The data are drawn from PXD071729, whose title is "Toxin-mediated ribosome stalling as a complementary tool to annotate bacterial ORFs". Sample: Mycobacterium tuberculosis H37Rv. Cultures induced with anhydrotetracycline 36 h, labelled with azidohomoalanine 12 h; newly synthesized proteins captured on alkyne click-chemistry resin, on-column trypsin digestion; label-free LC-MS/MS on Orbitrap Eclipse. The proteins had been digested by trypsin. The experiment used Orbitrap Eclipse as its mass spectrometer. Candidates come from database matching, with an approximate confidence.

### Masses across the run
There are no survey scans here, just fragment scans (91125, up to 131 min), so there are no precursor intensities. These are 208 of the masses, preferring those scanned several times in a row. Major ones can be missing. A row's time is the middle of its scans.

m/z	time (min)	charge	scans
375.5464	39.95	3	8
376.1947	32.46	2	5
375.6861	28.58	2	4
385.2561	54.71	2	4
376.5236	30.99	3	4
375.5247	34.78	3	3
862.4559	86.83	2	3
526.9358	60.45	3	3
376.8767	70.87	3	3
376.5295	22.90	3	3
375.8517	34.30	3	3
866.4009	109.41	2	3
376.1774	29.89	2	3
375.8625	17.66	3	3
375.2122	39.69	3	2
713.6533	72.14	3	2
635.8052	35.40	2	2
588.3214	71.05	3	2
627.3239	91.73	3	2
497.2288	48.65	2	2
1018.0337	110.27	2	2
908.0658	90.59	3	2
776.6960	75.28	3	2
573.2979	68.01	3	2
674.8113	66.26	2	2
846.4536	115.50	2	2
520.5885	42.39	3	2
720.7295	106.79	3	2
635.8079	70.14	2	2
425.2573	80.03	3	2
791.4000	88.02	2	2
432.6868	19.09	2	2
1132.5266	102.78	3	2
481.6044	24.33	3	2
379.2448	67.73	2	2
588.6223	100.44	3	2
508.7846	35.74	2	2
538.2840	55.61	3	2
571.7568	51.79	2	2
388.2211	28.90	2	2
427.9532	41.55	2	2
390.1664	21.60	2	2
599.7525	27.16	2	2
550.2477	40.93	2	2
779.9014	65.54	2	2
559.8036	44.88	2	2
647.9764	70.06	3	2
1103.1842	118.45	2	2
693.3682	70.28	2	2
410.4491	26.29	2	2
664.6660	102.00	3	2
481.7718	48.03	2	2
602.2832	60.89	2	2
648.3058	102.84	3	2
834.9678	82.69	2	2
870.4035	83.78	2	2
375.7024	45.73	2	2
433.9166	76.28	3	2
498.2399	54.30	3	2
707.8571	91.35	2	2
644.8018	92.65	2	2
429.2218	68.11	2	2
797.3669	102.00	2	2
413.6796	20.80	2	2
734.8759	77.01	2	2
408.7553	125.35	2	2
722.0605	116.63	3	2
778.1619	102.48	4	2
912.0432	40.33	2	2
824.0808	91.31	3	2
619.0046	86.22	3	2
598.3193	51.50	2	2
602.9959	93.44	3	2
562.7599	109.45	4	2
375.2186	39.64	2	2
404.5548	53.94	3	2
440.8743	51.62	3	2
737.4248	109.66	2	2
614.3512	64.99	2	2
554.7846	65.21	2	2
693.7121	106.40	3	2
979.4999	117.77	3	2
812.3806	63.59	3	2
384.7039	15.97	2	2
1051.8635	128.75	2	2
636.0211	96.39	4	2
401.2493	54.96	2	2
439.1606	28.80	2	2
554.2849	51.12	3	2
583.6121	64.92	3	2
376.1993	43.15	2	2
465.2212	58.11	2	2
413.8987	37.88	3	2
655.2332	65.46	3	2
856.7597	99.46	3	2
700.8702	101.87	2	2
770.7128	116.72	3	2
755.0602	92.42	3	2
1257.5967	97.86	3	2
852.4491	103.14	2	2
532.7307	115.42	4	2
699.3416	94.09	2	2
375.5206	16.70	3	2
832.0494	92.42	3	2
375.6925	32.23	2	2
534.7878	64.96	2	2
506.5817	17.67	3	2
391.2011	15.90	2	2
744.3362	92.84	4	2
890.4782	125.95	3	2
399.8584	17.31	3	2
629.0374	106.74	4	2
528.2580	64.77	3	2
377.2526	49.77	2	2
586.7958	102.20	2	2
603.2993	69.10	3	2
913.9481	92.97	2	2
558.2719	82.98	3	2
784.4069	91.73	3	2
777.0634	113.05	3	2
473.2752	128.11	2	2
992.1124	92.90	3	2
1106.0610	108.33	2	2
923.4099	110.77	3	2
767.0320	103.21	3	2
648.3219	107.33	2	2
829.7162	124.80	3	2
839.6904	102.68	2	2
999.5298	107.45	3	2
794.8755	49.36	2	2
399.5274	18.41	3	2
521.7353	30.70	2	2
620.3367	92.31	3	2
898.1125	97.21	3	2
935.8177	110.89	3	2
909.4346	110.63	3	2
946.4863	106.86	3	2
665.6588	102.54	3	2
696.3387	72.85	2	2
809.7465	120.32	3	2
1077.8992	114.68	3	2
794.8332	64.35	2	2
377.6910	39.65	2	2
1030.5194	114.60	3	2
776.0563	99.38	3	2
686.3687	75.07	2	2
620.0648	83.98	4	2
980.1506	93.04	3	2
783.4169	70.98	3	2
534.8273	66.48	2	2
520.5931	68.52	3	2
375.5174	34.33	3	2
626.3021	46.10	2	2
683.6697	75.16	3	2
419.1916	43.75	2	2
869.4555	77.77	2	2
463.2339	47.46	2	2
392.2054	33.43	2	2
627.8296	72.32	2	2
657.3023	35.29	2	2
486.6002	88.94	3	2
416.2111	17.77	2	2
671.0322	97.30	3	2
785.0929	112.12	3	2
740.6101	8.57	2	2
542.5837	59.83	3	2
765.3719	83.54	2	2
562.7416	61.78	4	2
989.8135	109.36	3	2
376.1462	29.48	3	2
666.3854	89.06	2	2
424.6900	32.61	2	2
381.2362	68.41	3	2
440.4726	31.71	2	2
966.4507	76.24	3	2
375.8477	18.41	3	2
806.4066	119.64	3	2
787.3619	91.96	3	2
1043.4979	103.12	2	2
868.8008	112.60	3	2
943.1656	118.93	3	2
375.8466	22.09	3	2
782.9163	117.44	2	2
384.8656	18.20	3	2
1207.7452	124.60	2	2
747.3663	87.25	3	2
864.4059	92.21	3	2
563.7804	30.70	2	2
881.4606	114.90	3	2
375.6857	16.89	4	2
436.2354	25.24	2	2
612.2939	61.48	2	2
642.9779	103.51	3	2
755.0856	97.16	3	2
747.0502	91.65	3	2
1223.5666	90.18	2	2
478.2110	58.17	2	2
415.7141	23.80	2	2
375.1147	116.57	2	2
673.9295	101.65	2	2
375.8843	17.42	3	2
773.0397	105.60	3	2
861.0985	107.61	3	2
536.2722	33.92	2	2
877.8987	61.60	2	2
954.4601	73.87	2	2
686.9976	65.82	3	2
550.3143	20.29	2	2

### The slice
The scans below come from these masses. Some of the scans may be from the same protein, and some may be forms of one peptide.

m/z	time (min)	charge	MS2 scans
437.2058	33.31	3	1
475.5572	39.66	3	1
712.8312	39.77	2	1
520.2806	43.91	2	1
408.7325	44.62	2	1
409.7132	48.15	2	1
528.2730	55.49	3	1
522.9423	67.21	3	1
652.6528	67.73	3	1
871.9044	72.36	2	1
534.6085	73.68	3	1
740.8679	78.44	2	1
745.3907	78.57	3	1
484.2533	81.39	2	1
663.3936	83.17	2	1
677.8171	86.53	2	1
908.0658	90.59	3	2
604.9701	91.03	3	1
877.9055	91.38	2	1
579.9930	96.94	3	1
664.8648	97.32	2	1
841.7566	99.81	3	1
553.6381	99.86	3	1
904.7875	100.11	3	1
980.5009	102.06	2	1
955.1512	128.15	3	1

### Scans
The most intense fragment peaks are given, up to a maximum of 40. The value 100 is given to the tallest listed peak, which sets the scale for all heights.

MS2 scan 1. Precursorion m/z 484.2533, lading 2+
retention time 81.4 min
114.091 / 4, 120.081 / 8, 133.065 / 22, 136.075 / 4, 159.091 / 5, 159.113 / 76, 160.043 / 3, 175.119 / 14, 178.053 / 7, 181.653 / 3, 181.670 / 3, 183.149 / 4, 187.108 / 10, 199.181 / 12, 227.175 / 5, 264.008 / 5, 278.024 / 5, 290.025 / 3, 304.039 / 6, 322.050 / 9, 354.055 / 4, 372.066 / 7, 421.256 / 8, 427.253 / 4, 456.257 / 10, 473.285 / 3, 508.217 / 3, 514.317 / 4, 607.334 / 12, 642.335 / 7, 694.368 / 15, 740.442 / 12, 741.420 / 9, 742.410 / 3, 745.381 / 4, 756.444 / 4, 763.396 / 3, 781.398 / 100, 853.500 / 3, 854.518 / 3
Identified fragments: 175.119: y1; 421.256: y3; 607.334: y4; 694.368: y5; 781.398: y6; 187.108: b2; 763.396: y6-H2O; 159.113: a2; 508.217: SSWF internal; 120.081: imm. F; 159.091: imm. W
Best candidate: SVSSWFVR
Certainty: secure

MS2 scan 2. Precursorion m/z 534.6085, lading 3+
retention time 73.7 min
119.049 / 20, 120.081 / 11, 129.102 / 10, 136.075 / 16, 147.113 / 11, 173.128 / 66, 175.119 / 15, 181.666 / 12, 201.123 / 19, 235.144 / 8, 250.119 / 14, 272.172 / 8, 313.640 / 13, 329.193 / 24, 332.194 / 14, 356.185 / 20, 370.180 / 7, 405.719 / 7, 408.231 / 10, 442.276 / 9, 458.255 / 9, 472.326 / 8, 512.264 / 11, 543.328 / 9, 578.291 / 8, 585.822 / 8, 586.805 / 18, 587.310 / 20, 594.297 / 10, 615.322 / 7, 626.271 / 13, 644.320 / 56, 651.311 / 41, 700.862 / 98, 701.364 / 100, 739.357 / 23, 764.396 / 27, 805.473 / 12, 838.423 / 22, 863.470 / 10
Identified fragments: 147.113: y1; 332.194: y3; 594.297: y5; 651.311: y6; 764.396: y7; 863.470: y8; 585.822: y11(2+); 626.271: b6; 313.640: b6(2+); 739.357: b7; 370.180: b7(2+); 838.423: b8; 129.102: y1-H2O; 120.081: imm. F
Best candidate: TC(cam)VAHGIVLGFDGQK
Certainty: favoured
Also possible: TVC(cam)AHGIVLGFDGQK [outside chance]
The peaks leave doubt about the order of one residue pair.

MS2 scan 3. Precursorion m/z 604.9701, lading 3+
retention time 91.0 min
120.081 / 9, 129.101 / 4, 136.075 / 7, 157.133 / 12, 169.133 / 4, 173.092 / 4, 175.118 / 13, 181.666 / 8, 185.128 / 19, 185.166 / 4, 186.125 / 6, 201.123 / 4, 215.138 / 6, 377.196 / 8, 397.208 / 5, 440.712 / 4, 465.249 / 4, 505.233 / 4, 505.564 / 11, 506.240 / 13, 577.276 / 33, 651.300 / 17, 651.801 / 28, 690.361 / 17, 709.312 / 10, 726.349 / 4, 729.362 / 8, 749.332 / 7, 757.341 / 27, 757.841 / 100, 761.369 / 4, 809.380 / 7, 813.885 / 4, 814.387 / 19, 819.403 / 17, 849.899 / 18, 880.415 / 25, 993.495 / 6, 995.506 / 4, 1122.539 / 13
Identified fragments: 175.118: y1; 377.196: y3; 506.240: y4; 577.276: y5; 690.361: y6; 819.403: y7; 465.249: b4; 809.380: b8; 880.415: b9; 440.712: b9(2+); 993.495: b10; 1122.539: b11; 201.123: a2
Best candidate: VEVHGASEAIEIAEAMR at M+1
Certainty: secure

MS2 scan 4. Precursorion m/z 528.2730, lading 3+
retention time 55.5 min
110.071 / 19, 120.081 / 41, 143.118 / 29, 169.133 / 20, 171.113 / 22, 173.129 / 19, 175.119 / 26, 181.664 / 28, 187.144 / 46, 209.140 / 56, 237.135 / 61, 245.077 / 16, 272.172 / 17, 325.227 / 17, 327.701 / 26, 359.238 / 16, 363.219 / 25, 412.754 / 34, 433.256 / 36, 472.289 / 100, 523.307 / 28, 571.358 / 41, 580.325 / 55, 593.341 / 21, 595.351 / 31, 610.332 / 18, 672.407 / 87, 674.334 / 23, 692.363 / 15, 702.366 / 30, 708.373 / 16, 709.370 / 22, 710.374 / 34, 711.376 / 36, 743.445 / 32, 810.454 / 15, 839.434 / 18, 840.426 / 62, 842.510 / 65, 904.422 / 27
Identified fragments: 674.334: y6; 904.422: y8; 237.135: b2; 433.256: b4; 580.325: b5; 610.332: y6-CH4SO; 840.426: y8-CH4SO; 209.140: a2; 110.071: imm. H; 120.081: imm. F
Best candidate: HVPVFVTESM(ox)VGHK
Certainty: probable

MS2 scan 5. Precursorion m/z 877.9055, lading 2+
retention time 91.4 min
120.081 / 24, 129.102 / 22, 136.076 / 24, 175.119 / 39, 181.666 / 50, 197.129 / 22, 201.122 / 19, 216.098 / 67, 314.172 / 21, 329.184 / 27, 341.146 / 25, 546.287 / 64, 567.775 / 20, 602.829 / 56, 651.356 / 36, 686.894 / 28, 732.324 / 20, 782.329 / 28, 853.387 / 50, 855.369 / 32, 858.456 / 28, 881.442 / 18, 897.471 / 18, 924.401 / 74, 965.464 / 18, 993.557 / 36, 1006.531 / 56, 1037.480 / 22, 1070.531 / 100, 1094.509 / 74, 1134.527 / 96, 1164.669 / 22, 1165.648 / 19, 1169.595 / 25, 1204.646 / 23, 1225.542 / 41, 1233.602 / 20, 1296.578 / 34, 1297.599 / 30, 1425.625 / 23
Identified fragments: 175.119: y1; 782.329: y6; 924.401: y8; 1037.480: y9; 1094.509: y10; 1225.542: y11; 1296.578: y12; 1425.625: y13; 216.098: b2; 329.184: b3; 1233.602: b12; 314.172: IEA internal; 120.081: imm. F
Best candidate: SQIEAMGIAAFNDAC(cam)R at M+1
Certainty: secure

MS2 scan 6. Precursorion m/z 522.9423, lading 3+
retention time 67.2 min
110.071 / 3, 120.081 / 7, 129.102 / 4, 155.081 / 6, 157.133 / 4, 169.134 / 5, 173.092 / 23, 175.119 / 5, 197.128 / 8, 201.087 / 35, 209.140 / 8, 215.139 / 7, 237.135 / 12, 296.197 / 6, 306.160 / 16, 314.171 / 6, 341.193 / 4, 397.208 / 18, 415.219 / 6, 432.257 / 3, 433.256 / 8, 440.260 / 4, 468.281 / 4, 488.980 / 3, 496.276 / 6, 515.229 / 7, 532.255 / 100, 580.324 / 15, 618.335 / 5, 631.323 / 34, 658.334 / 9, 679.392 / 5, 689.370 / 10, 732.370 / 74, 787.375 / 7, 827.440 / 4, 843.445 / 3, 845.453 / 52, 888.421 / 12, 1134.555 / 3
Against scan 4, the neutral mass is about 15.99 Da lighter. Recurring here: scan 4's b2, b4 and b5. Shifted by that mass: that scan's y6 to 658.334, y8 to 888.421.
Identified fragments: 341.193: y3; 440.260: y4; 658.334: y6; 787.375: y7; 888.421: y8; 1134.555: y10; 237.135: b2; 433.256: b4; 580.324: b5; 679.392: b6; 129.102: y1-H2O; 209.140: a2; 110.071: imm. H; 120.081: imm. F
Best candidate: HVPVFVTESMVGHK
Certainty: secure
Probably co-isolated: AELTVPEMR [z=2] - 175.119: y1; 201.087: b2; 306.160: y2; 314.171: b3; 415.219: b4; 532.255: y4; 631.323: y5; 732.370: y6; 845.453: y7

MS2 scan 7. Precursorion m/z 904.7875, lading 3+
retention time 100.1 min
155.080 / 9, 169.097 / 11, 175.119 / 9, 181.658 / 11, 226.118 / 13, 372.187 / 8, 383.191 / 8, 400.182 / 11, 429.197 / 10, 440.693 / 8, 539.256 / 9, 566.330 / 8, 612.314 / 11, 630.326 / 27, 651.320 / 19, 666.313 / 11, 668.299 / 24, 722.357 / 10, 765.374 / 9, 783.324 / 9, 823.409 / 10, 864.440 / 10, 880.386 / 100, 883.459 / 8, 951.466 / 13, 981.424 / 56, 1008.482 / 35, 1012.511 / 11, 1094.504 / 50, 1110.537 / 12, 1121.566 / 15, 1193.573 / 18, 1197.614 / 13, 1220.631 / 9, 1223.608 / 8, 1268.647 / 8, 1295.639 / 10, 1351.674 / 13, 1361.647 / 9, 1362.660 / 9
Identified fragments: 175.119: y1; 539.256: y4; 668.299: y5; 783.324: y6; 880.386: y7; 440.693: y7(2+); 981.424: y8; 1094.504: y9; 1193.573: y10; 1361.647: y12; 400.182: b5; 1110.537: b12; 1223.608: b13; 1351.674: b15; 1197.614: y23-H2O(2+); 372.187: a5; 155.080: GP internal; 169.097: PA internal; 226.118: AGP internal; 1362.660: y12 iso1
Best candidate: AGDGVINPDGTLLAGPAVLTPDEYNSR
Certainty: probable

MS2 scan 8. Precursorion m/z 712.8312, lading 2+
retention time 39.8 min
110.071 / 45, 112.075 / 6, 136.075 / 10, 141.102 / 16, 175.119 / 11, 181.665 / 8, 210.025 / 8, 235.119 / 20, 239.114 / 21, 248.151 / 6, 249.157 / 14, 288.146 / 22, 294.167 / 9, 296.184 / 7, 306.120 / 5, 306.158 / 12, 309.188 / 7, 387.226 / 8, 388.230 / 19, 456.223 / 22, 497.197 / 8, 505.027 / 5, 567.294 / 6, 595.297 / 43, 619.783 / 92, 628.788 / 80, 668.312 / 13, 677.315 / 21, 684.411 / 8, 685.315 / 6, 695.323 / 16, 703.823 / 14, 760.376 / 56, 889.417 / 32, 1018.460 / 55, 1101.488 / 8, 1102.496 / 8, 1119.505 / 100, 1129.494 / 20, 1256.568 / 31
Identified fragments: 175.119: y1; 760.376: y6; 889.417: y7; 1018.460: y8; 1119.505: y9; 1256.568: y10; 628.788: y10(2+); 677.315: y11(2+); 306.158: b3; 1101.488: y9-H2O; 619.783: y10-H2O(2+); 668.312: y11-H2O(2+); 288.146: b3-H2O; 141.102: a2; 703.823: precursor-H2O(2+); 235.119: PH internal; 239.114: HT internal; 497.197: HTEE internal; 110.071: imm. H; 1102.496: y9-H2O iso1
Best candidate: APHTEEPTNWSR
Certainty: secure

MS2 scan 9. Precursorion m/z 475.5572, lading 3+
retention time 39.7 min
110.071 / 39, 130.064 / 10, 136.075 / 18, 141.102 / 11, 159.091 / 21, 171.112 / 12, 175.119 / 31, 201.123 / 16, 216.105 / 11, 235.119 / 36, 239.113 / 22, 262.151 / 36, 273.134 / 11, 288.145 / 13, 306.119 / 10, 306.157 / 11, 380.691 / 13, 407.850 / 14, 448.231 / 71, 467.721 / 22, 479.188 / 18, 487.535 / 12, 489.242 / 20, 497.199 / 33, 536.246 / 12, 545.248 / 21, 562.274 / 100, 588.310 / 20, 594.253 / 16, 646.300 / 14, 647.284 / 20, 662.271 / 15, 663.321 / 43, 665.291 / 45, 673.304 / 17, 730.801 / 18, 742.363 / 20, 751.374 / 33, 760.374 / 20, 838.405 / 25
Same neutral mass as scan 8, at another charge and at about the same time. Recurring here: scan 8's b3, y1 and y6.
Identified fragments: 175.119: y1; 262.151: y2; 448.231: y3; 562.274: y4; 663.321: y5; 760.374: y6; 380.691: y6(2+); 306.157: b3; 536.246: b5; 665.291: b6; 216.105: y3-NH3(2+); 545.248: y4-NH3; 646.300: y5-NH3; 742.363: y6-H2O; 288.145: b3-H2O; 647.284: b6-H2O; 141.102: a2; 235.119: PH internal; 239.113: HT internal; 497.199: HTEE internal; 594.253: PHTEE internal; 110.071: imm. H; 159.091: imm. W
Best candidate: APHTEEPTNWSR
Certainty: secure
Probably co-isolated: LSYVDQAR [z=2] - 201.123: b2; 489.242: y4; 588.310: y5; 751.374: y6; 838.405: y7

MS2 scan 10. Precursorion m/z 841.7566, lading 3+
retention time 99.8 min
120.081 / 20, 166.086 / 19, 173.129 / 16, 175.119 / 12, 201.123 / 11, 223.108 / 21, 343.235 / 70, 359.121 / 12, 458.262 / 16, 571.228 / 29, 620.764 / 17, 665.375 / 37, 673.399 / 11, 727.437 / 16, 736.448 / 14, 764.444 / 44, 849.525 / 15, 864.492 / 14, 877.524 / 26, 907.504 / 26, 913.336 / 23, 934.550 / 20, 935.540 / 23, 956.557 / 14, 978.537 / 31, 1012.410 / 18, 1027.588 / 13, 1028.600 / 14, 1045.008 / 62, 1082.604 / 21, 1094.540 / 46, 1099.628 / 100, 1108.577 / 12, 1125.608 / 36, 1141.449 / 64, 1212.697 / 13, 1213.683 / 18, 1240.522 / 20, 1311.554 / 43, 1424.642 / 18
Identified fragments: none made
Best candidate: none found

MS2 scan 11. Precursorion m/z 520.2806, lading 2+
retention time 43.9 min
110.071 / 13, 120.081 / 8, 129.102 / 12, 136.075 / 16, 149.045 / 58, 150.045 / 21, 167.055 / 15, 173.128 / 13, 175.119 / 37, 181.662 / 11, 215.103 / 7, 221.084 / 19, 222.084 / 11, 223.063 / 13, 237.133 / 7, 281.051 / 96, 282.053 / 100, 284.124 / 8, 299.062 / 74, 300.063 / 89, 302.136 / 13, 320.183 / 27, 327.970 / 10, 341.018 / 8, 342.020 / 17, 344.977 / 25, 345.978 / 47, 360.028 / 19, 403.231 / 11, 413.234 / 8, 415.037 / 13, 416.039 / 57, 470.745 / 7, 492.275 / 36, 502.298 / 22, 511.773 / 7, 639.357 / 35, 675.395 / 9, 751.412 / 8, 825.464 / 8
Identified fragments: 175.119: y1; 403.231: y3; 502.298: y4; 639.357: y5; 320.183: y5(2+); 825.464: y7; 413.234: y7(2+); 470.745: y8(2+); 215.103: b2; 302.136: b3; 284.124: b3-H2O; 511.773: precursor-NH3(2+); 110.071: imm. H
Best candidate: VDSVHVLDR
Certainty: secure

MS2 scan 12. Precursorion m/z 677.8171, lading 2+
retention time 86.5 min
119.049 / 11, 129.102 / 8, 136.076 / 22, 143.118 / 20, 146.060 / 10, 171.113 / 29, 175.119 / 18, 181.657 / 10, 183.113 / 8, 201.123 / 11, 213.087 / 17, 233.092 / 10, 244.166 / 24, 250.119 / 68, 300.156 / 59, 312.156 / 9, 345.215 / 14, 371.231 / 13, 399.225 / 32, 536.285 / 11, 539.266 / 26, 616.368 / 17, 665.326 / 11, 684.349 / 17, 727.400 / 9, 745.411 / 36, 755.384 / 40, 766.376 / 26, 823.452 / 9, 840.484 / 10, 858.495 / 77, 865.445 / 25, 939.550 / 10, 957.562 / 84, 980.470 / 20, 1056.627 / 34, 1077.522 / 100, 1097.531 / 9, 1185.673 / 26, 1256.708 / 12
Identified fragments: 175.119: y1; 536.285: y4; 665.326: y5; 766.376: y6; 865.445: y7; 980.470: y8; 1077.522: y9; 539.266: y9(2+); 250.119: a2; 312.156: PDV internal; 136.076: imm. Y
Best candidate: NYPDVTEVFDR
Certainty: secure
Probably co-isolated: VAEVVLETLGTPK [z=2] - 171.113: b2; 244.166: y2; 300.156: b3; 345.215: y3; 399.225: b4; 616.368: y6; 745.411: y7; 858.495: y8; 957.562: y9; 1056.627: y10; 1185.673: y11; 1256.708: y12

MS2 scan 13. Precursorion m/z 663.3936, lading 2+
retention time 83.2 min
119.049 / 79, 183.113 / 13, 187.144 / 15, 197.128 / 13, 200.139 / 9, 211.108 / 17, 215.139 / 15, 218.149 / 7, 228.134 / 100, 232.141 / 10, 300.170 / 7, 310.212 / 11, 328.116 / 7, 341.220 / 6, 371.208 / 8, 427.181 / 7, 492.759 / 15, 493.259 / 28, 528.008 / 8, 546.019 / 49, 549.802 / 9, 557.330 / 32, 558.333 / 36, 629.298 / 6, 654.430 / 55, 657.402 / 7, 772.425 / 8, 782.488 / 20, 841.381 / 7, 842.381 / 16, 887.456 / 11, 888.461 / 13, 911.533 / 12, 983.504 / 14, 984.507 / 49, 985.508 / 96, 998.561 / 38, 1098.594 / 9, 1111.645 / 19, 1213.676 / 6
Identified fragments: 232.141: y2; 654.430: y6; 782.488: y7; 911.533: y8; 998.561: y9; 1111.645: y10; 215.139: b2; 197.128: b2-H2O; 310.212: b3-H2O; 187.144: a2
Best candidate: ITLSEQPVLIGR
Certainty: secure

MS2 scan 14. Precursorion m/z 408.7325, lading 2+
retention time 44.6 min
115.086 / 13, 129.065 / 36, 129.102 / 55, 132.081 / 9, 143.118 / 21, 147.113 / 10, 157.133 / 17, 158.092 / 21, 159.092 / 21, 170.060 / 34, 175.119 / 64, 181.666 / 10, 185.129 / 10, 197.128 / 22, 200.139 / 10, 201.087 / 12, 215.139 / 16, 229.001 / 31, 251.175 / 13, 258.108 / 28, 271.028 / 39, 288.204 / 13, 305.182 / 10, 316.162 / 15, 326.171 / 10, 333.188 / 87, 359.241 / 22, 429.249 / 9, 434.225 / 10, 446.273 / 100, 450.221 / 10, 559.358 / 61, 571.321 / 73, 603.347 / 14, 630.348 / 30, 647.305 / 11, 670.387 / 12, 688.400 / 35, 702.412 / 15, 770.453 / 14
Identified fragments: 175.119: y1; 333.188: y3; 446.273: y4; 559.358: y5; 688.400: y6; 129.065: b2; 258.108: b3; 158.092: y1-NH3; 316.162: y3-NH3; 429.249: y4-NH3; 670.387: y6-H2O; 201.087: AE internal
Best candidate: GAELLGTR
Certainty: secure

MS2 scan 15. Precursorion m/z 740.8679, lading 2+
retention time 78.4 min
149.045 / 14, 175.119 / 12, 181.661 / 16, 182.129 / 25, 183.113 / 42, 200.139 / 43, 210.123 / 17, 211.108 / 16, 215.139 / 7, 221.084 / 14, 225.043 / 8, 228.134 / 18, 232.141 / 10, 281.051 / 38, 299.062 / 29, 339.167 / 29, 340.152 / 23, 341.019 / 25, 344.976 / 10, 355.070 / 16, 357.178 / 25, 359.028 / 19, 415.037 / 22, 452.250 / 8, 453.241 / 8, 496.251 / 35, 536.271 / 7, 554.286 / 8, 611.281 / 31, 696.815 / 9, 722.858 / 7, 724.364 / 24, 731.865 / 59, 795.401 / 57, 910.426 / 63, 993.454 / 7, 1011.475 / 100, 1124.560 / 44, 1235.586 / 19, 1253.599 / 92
Identified fragments: 175.119: y1; 232.141: y2; 496.251: y4; 611.281: y5; 724.364: y6; 795.401: y7; 910.426: y8; 1011.475: y9; 1124.560: y10; 1253.599: y11; 228.134: b2; 357.178: b3; 1235.586: y11-H2O; 210.123: b2-H2O; 211.108: b2-NH3; 339.167: b3-H2O; 340.152: b3-NH3; 452.250: b4-H2O; 554.286: b5-NH3; 200.139: a2; 731.865: precursor-H2O(2+); 215.139: LT internal
Best candidate: QVELTDAIDTYGR
Certainty: secure

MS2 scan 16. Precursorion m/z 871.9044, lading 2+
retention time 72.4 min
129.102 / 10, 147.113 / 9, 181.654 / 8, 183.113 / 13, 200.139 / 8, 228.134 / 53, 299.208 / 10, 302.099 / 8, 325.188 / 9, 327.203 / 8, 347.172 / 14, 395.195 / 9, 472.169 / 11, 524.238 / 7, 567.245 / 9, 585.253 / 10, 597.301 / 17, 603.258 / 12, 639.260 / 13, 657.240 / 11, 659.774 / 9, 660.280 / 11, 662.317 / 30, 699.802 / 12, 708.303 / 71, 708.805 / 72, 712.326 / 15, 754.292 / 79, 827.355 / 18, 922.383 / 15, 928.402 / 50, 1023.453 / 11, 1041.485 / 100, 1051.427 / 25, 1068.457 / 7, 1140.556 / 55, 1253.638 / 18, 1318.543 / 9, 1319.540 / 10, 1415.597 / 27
Identified fragments: 597.301: y5; 712.326: y6; 827.355: y7; 928.402: y8; 1041.485: y9; 1140.556: y10; 1253.638: y11; 302.099: b3; 603.258: b6; 472.169: b5-H2O; 585.253: b6-H2O
Best candidate: ADDSTLVLTDDYASTR
Certainty: secure

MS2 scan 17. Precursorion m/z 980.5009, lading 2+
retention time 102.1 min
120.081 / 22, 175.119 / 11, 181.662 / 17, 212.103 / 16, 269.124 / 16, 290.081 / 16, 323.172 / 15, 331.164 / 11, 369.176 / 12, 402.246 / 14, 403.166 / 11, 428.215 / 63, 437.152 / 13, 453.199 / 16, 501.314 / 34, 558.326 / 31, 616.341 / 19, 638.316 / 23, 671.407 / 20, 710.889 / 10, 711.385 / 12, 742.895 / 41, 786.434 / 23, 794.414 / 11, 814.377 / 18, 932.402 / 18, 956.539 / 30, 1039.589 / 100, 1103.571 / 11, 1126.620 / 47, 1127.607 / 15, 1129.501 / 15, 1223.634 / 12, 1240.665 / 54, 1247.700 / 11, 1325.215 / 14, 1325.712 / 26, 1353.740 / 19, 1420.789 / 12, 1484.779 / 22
Identified fragments: 175.119: y1; 402.246: y3; 501.314: y4; 616.341: y5; 1039.589: y9; 1126.620: y10; 1240.665: y11; 1353.740: y12; 1223.634: y11-NH3; 403.166: C(cam)EL internal; 120.081: imm. F
Best candidate: VAFC(cam)ELNSPNLVDVLNR
Certainty: secure

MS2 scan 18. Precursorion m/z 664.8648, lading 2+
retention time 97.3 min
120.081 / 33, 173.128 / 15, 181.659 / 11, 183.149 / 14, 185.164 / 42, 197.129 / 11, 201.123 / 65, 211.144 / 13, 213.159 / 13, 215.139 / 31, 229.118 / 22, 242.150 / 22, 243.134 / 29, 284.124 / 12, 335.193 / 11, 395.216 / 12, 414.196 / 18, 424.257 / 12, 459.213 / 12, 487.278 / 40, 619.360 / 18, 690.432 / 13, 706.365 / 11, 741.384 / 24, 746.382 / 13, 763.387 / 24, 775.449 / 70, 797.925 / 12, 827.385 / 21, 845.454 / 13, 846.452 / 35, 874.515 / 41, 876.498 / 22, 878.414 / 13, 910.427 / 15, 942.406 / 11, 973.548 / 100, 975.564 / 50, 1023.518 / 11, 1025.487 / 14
Identified fragments: 746.382: y7; 845.454: y8
Best candidate: ADIALVVADAGWK
Certainty: uncertain

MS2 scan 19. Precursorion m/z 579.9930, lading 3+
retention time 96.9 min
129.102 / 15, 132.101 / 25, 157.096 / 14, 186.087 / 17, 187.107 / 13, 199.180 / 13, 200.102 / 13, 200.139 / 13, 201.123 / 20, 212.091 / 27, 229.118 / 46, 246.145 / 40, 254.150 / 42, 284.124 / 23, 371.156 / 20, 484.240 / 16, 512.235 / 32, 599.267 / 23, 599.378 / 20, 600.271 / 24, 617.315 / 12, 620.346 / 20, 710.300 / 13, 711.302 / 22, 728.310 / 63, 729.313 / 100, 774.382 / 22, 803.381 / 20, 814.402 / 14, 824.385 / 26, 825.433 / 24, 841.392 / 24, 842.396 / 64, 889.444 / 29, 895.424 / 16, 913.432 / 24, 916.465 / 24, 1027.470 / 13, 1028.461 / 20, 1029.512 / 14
Identified fragments: 617.315: y5; 803.381: y7; 916.465: y8; 620.346: y11(2+); 200.102: b3
Best candidate: GAAVVTPLLLADAYHAR
Certainty: probable
Probably co-isolated: SPADLDELANL [z=2] - 132.101: y1; 246.145: y2; 371.156: b4; 484.240: b5; 599.267: b6; 728.310: b7; 841.392: b8

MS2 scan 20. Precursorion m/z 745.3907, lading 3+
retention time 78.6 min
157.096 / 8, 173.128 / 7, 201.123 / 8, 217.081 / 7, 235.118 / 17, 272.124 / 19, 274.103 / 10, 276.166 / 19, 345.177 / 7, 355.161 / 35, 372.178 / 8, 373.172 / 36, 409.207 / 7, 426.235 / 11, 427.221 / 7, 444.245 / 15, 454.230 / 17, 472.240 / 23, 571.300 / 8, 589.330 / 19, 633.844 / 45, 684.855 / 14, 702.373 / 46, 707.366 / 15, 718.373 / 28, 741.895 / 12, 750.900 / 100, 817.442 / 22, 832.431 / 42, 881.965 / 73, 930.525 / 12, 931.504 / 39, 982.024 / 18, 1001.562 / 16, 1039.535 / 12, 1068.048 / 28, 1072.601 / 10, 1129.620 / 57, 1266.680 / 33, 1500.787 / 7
Identified fragments: 276.166: y2; 589.330: y5; 718.373: y6; 817.442: y7; 930.525: y8; 1001.562: y9; 1072.601: y10; 1129.620: y11; 1266.680: y12; 633.844: y12(2+); 702.373: y13(2+); 1500.787: y14; 750.900: y14(2+); 832.431: y15(2+); 881.965: y16(2+); 931.504: y17(2+); 982.024: y18(2+); 1039.535: y19(2+); 1068.048: y20(2+); 157.096: b2; 272.124: b3; 373.172: b4; 472.240: b5; 741.895: y14-H2O(2+); 355.161: b4-H2O; 454.230: b5-H2O; 345.177: a4; 444.245: a5; 173.128: TV-CO internal; 201.123: TV internal; 217.081: DT internal; 235.118: PH internal; 274.103: GDT internal; 372.178: PHH internal
Best candidate: VGDTVVYPHHGAALVEAIETR
Certainty: secure

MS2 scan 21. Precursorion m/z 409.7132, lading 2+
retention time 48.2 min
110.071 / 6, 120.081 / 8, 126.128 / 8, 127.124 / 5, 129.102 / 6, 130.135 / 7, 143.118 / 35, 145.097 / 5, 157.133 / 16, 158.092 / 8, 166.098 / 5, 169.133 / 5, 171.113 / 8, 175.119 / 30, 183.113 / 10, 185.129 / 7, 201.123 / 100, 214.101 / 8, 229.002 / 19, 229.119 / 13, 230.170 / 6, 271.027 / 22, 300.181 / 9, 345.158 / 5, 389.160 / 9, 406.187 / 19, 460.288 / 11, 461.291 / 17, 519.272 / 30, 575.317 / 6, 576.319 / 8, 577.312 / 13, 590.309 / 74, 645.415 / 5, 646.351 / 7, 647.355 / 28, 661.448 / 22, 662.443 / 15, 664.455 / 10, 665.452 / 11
Identified fragments: 175.119: y1; 406.187: y3; 519.272: y4; 590.309: y5; 229.119: b2; 158.092: y1-NH3; 389.160: y3-NH3; 201.123: a2; 157.133: LA-CO internal; 185.129: LA internal; 345.158: ALC(cam) internal
Best candidate: DLALC(cam)AR
Certainty: secure

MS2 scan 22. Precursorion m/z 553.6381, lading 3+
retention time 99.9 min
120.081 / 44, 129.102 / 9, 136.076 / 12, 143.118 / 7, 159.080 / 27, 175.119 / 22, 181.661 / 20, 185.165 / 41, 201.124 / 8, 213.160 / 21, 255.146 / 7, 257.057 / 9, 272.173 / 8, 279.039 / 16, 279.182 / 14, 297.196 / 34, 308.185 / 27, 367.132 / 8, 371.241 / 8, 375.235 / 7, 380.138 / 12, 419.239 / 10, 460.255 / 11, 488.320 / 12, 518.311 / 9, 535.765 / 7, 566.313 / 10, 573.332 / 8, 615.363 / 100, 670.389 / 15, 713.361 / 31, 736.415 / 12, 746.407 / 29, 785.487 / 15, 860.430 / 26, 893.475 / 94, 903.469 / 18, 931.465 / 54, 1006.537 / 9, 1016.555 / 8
Identified fragments: 175.119: y1; 272.173: y2; 371.241: y3; 518.311: y4; 615.363: y5; 308.185: y5(2+); 573.332: y11(2+); 713.361: b7; 860.430: b8; 931.465: b9; 255.146: y2-NH3; 903.469: a9; 120.081: imm. F
Best candidate: RLDEAAGFAIPFVPR
Certainty: secure
Probably co-isolated: VLFEELLSR [z=2] - 213.160: b2; 375.235: y3; 488.320: y4; 746.407: y6; 893.475: y7

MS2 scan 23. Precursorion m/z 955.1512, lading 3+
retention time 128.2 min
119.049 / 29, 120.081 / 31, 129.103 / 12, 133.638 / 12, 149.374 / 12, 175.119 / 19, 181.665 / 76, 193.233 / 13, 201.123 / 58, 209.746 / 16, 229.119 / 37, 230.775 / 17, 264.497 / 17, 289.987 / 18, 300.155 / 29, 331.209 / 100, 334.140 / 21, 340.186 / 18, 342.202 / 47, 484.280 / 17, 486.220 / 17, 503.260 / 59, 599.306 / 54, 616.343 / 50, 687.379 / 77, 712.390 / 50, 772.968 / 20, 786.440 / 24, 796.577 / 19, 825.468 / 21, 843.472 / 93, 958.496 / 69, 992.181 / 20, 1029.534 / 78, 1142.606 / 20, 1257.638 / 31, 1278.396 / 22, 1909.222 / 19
Identified fragments: 175.119: y1; 331.209: y3; 503.260: y5; 616.343: y6; 687.379: y7; 786.440: y8; 843.472: y9; 958.496: y10; 1029.534: y11; 1142.606: y12; 1257.638: y13; 229.119: b2; 342.202: b3; 599.306: b6; 712.390: b7; 825.468: b8; 201.123: a2; 300.155: GEI internal; 334.140: FAD internal; 120.081: imm. F
Best candidate: DLIAGEILATDFEFADLADGVAIGDGVR
Certainty: secure

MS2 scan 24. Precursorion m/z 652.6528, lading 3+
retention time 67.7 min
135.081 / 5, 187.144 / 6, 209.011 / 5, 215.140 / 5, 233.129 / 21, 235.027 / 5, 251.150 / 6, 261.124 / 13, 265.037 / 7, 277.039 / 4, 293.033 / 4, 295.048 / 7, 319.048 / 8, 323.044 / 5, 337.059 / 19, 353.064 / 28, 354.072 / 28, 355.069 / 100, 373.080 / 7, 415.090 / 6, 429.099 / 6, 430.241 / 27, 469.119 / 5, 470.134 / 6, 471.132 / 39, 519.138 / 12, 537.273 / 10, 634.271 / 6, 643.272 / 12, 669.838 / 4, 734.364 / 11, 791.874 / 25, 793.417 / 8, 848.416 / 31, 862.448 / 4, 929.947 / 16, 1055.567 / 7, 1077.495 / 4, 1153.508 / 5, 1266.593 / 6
Identified fragments: 430.241: y4; 669.838: y12(2+); 734.364: y13(2+); 791.874: y14(2+); 848.416: y15(2+); 929.947: y16(2+); 261.124: b2; 643.272: y6-NH3; 233.129: a2
Best candidate: PYIDELTRPNPDDPTGR
Certainty: probable

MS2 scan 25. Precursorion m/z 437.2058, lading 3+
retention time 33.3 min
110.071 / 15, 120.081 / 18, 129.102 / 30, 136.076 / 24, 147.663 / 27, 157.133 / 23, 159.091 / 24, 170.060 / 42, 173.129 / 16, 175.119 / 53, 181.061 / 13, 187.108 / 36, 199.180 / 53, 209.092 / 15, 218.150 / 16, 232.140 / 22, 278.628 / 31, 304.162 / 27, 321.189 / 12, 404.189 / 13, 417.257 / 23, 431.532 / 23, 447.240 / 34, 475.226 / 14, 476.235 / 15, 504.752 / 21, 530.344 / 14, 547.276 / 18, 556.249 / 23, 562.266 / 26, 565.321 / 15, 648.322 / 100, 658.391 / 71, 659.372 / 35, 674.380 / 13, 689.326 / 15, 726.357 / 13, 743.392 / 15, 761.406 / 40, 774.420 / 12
Identified fragments: 175.119: y1; 565.321: y5; 447.240: y8(2+); 504.752: y9(2+); 562.266: y10(2+); 431.532: precursor-NH3(3+); 110.071: imm. H; 159.091: imm. W
Best candidate: WDDGRDGPHVR
Certainty: secure
Probably co-isolated: ILTAEEAK [z=2] - 218.150: y2; 476.235: y4; 547.276: y5; 648.322: y6; 761.406: y7

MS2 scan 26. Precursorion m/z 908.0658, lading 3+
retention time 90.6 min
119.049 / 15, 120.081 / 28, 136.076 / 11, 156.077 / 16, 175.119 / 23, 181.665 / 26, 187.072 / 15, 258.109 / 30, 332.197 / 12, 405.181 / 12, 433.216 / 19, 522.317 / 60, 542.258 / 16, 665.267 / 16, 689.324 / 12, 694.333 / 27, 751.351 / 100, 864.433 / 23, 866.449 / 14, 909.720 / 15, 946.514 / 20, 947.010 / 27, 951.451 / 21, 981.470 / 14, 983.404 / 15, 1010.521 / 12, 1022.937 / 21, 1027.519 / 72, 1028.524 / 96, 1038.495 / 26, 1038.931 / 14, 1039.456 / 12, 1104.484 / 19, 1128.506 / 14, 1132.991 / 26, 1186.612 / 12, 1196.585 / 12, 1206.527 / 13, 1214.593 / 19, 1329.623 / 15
Identified fragments: none made
Best candidate: unidentified
Several fragments fit a peptide of similar m/z: GEAFLLQGGDC(cam)AETFM(ox)DNTEPHIR [z=3] - 175.119: y1; 187.072: b2; 258.109: b3; 522.317: y4; 866.449: y7; 981.470: y8; 1128.506: y9

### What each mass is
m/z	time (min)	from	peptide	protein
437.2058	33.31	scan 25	WDDGRDGPHVR	cysM
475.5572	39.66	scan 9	APHTEEPTNWSR	carD
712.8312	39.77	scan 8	APHTEEPTNWSR	carD
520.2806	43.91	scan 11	VDSVHVLDR	ileS
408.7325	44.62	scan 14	GAELLGTR	ileS
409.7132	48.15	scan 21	DLALC(cam)AR	Rv0945
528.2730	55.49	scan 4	HVPVFVTESM(ox)VGHK	rpsS
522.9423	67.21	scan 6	HVPVFVTESMVGHK	rpsS
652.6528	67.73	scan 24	PYIDELTRPNPDDPTGR	ileS
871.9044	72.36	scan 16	ADDSTLVLTDDYASTR	fhaB
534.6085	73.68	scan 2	TC(cam)VAHGIVLGFDGQK (uncertain)	ileS, if the peptide is right
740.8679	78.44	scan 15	QVELTDAIDTYGR	ileS
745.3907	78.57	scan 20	VGDTVVYPHHGAALVEAIETR	carD
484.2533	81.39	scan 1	SVSSWFVR	ileS
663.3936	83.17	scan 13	ITLSEQPVLIGR	fhaB
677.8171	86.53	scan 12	NYPDVTEVFDR	ileS
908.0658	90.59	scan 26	unknown	-
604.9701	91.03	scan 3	VEVHGASEAIEIAEAMR at M+1	prrB
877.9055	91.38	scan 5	SQIEAMGIAAFNDAC(cam)R at M+1	ileS
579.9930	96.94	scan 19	GAAVVTPLLLADAYHAR	che1
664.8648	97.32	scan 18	ADIALVVADAGWK (uncertain)	cysM, if the peptide is right
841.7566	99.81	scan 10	unknown	-
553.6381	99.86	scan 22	RLDEAAGFAIPFVPR	prrB
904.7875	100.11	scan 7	AGDGVINPDGTLLAGPAVLTPDEYNSR	ileS
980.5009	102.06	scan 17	VAFC(cam)ELNSPNLVDVLNR	che1
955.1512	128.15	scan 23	DLIAGEILATDFEFADLADGVAIGDGVR	ileS

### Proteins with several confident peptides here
- Scans 1, 5, 7, 11, 12, 14, 15, 23 and 24: 9 peptides of Isoleucine--tRNA ligase (ileS, P9WFV3). These scans cover residues 111-126, 294-301, 425-432, 517-533, 626-636, 694-702, 867-879, 906-932 and 1008-1035 of its 1041 residues. Scan 2 may belong here too.
- Scans 3 and 22: 2 peptides of Sensor-type histidine kinase PrrB (prrB, P9WGK7). These scans cover residues 52-66 and 195-211 of its 446 residues.
- Scans 8, 9 and 20: 2 peptides of RNA polymerase-binding transcription factor CarD (carD, P9WJG3). These scans cover residues 5-25 and 76-87 of its 162 residues.
- Scans 13 and 16: 2 peptides of FHA domain-containing protein FhaB (fhaB, P9WJB5). These scans cover residues 76-103 of its 155 residues.
- Scans 17 and 19: 2 peptides of Ferrochelatase Che1 (che1, P71751). These scans cover residues 82-98 and 101-117 of its 281 residues.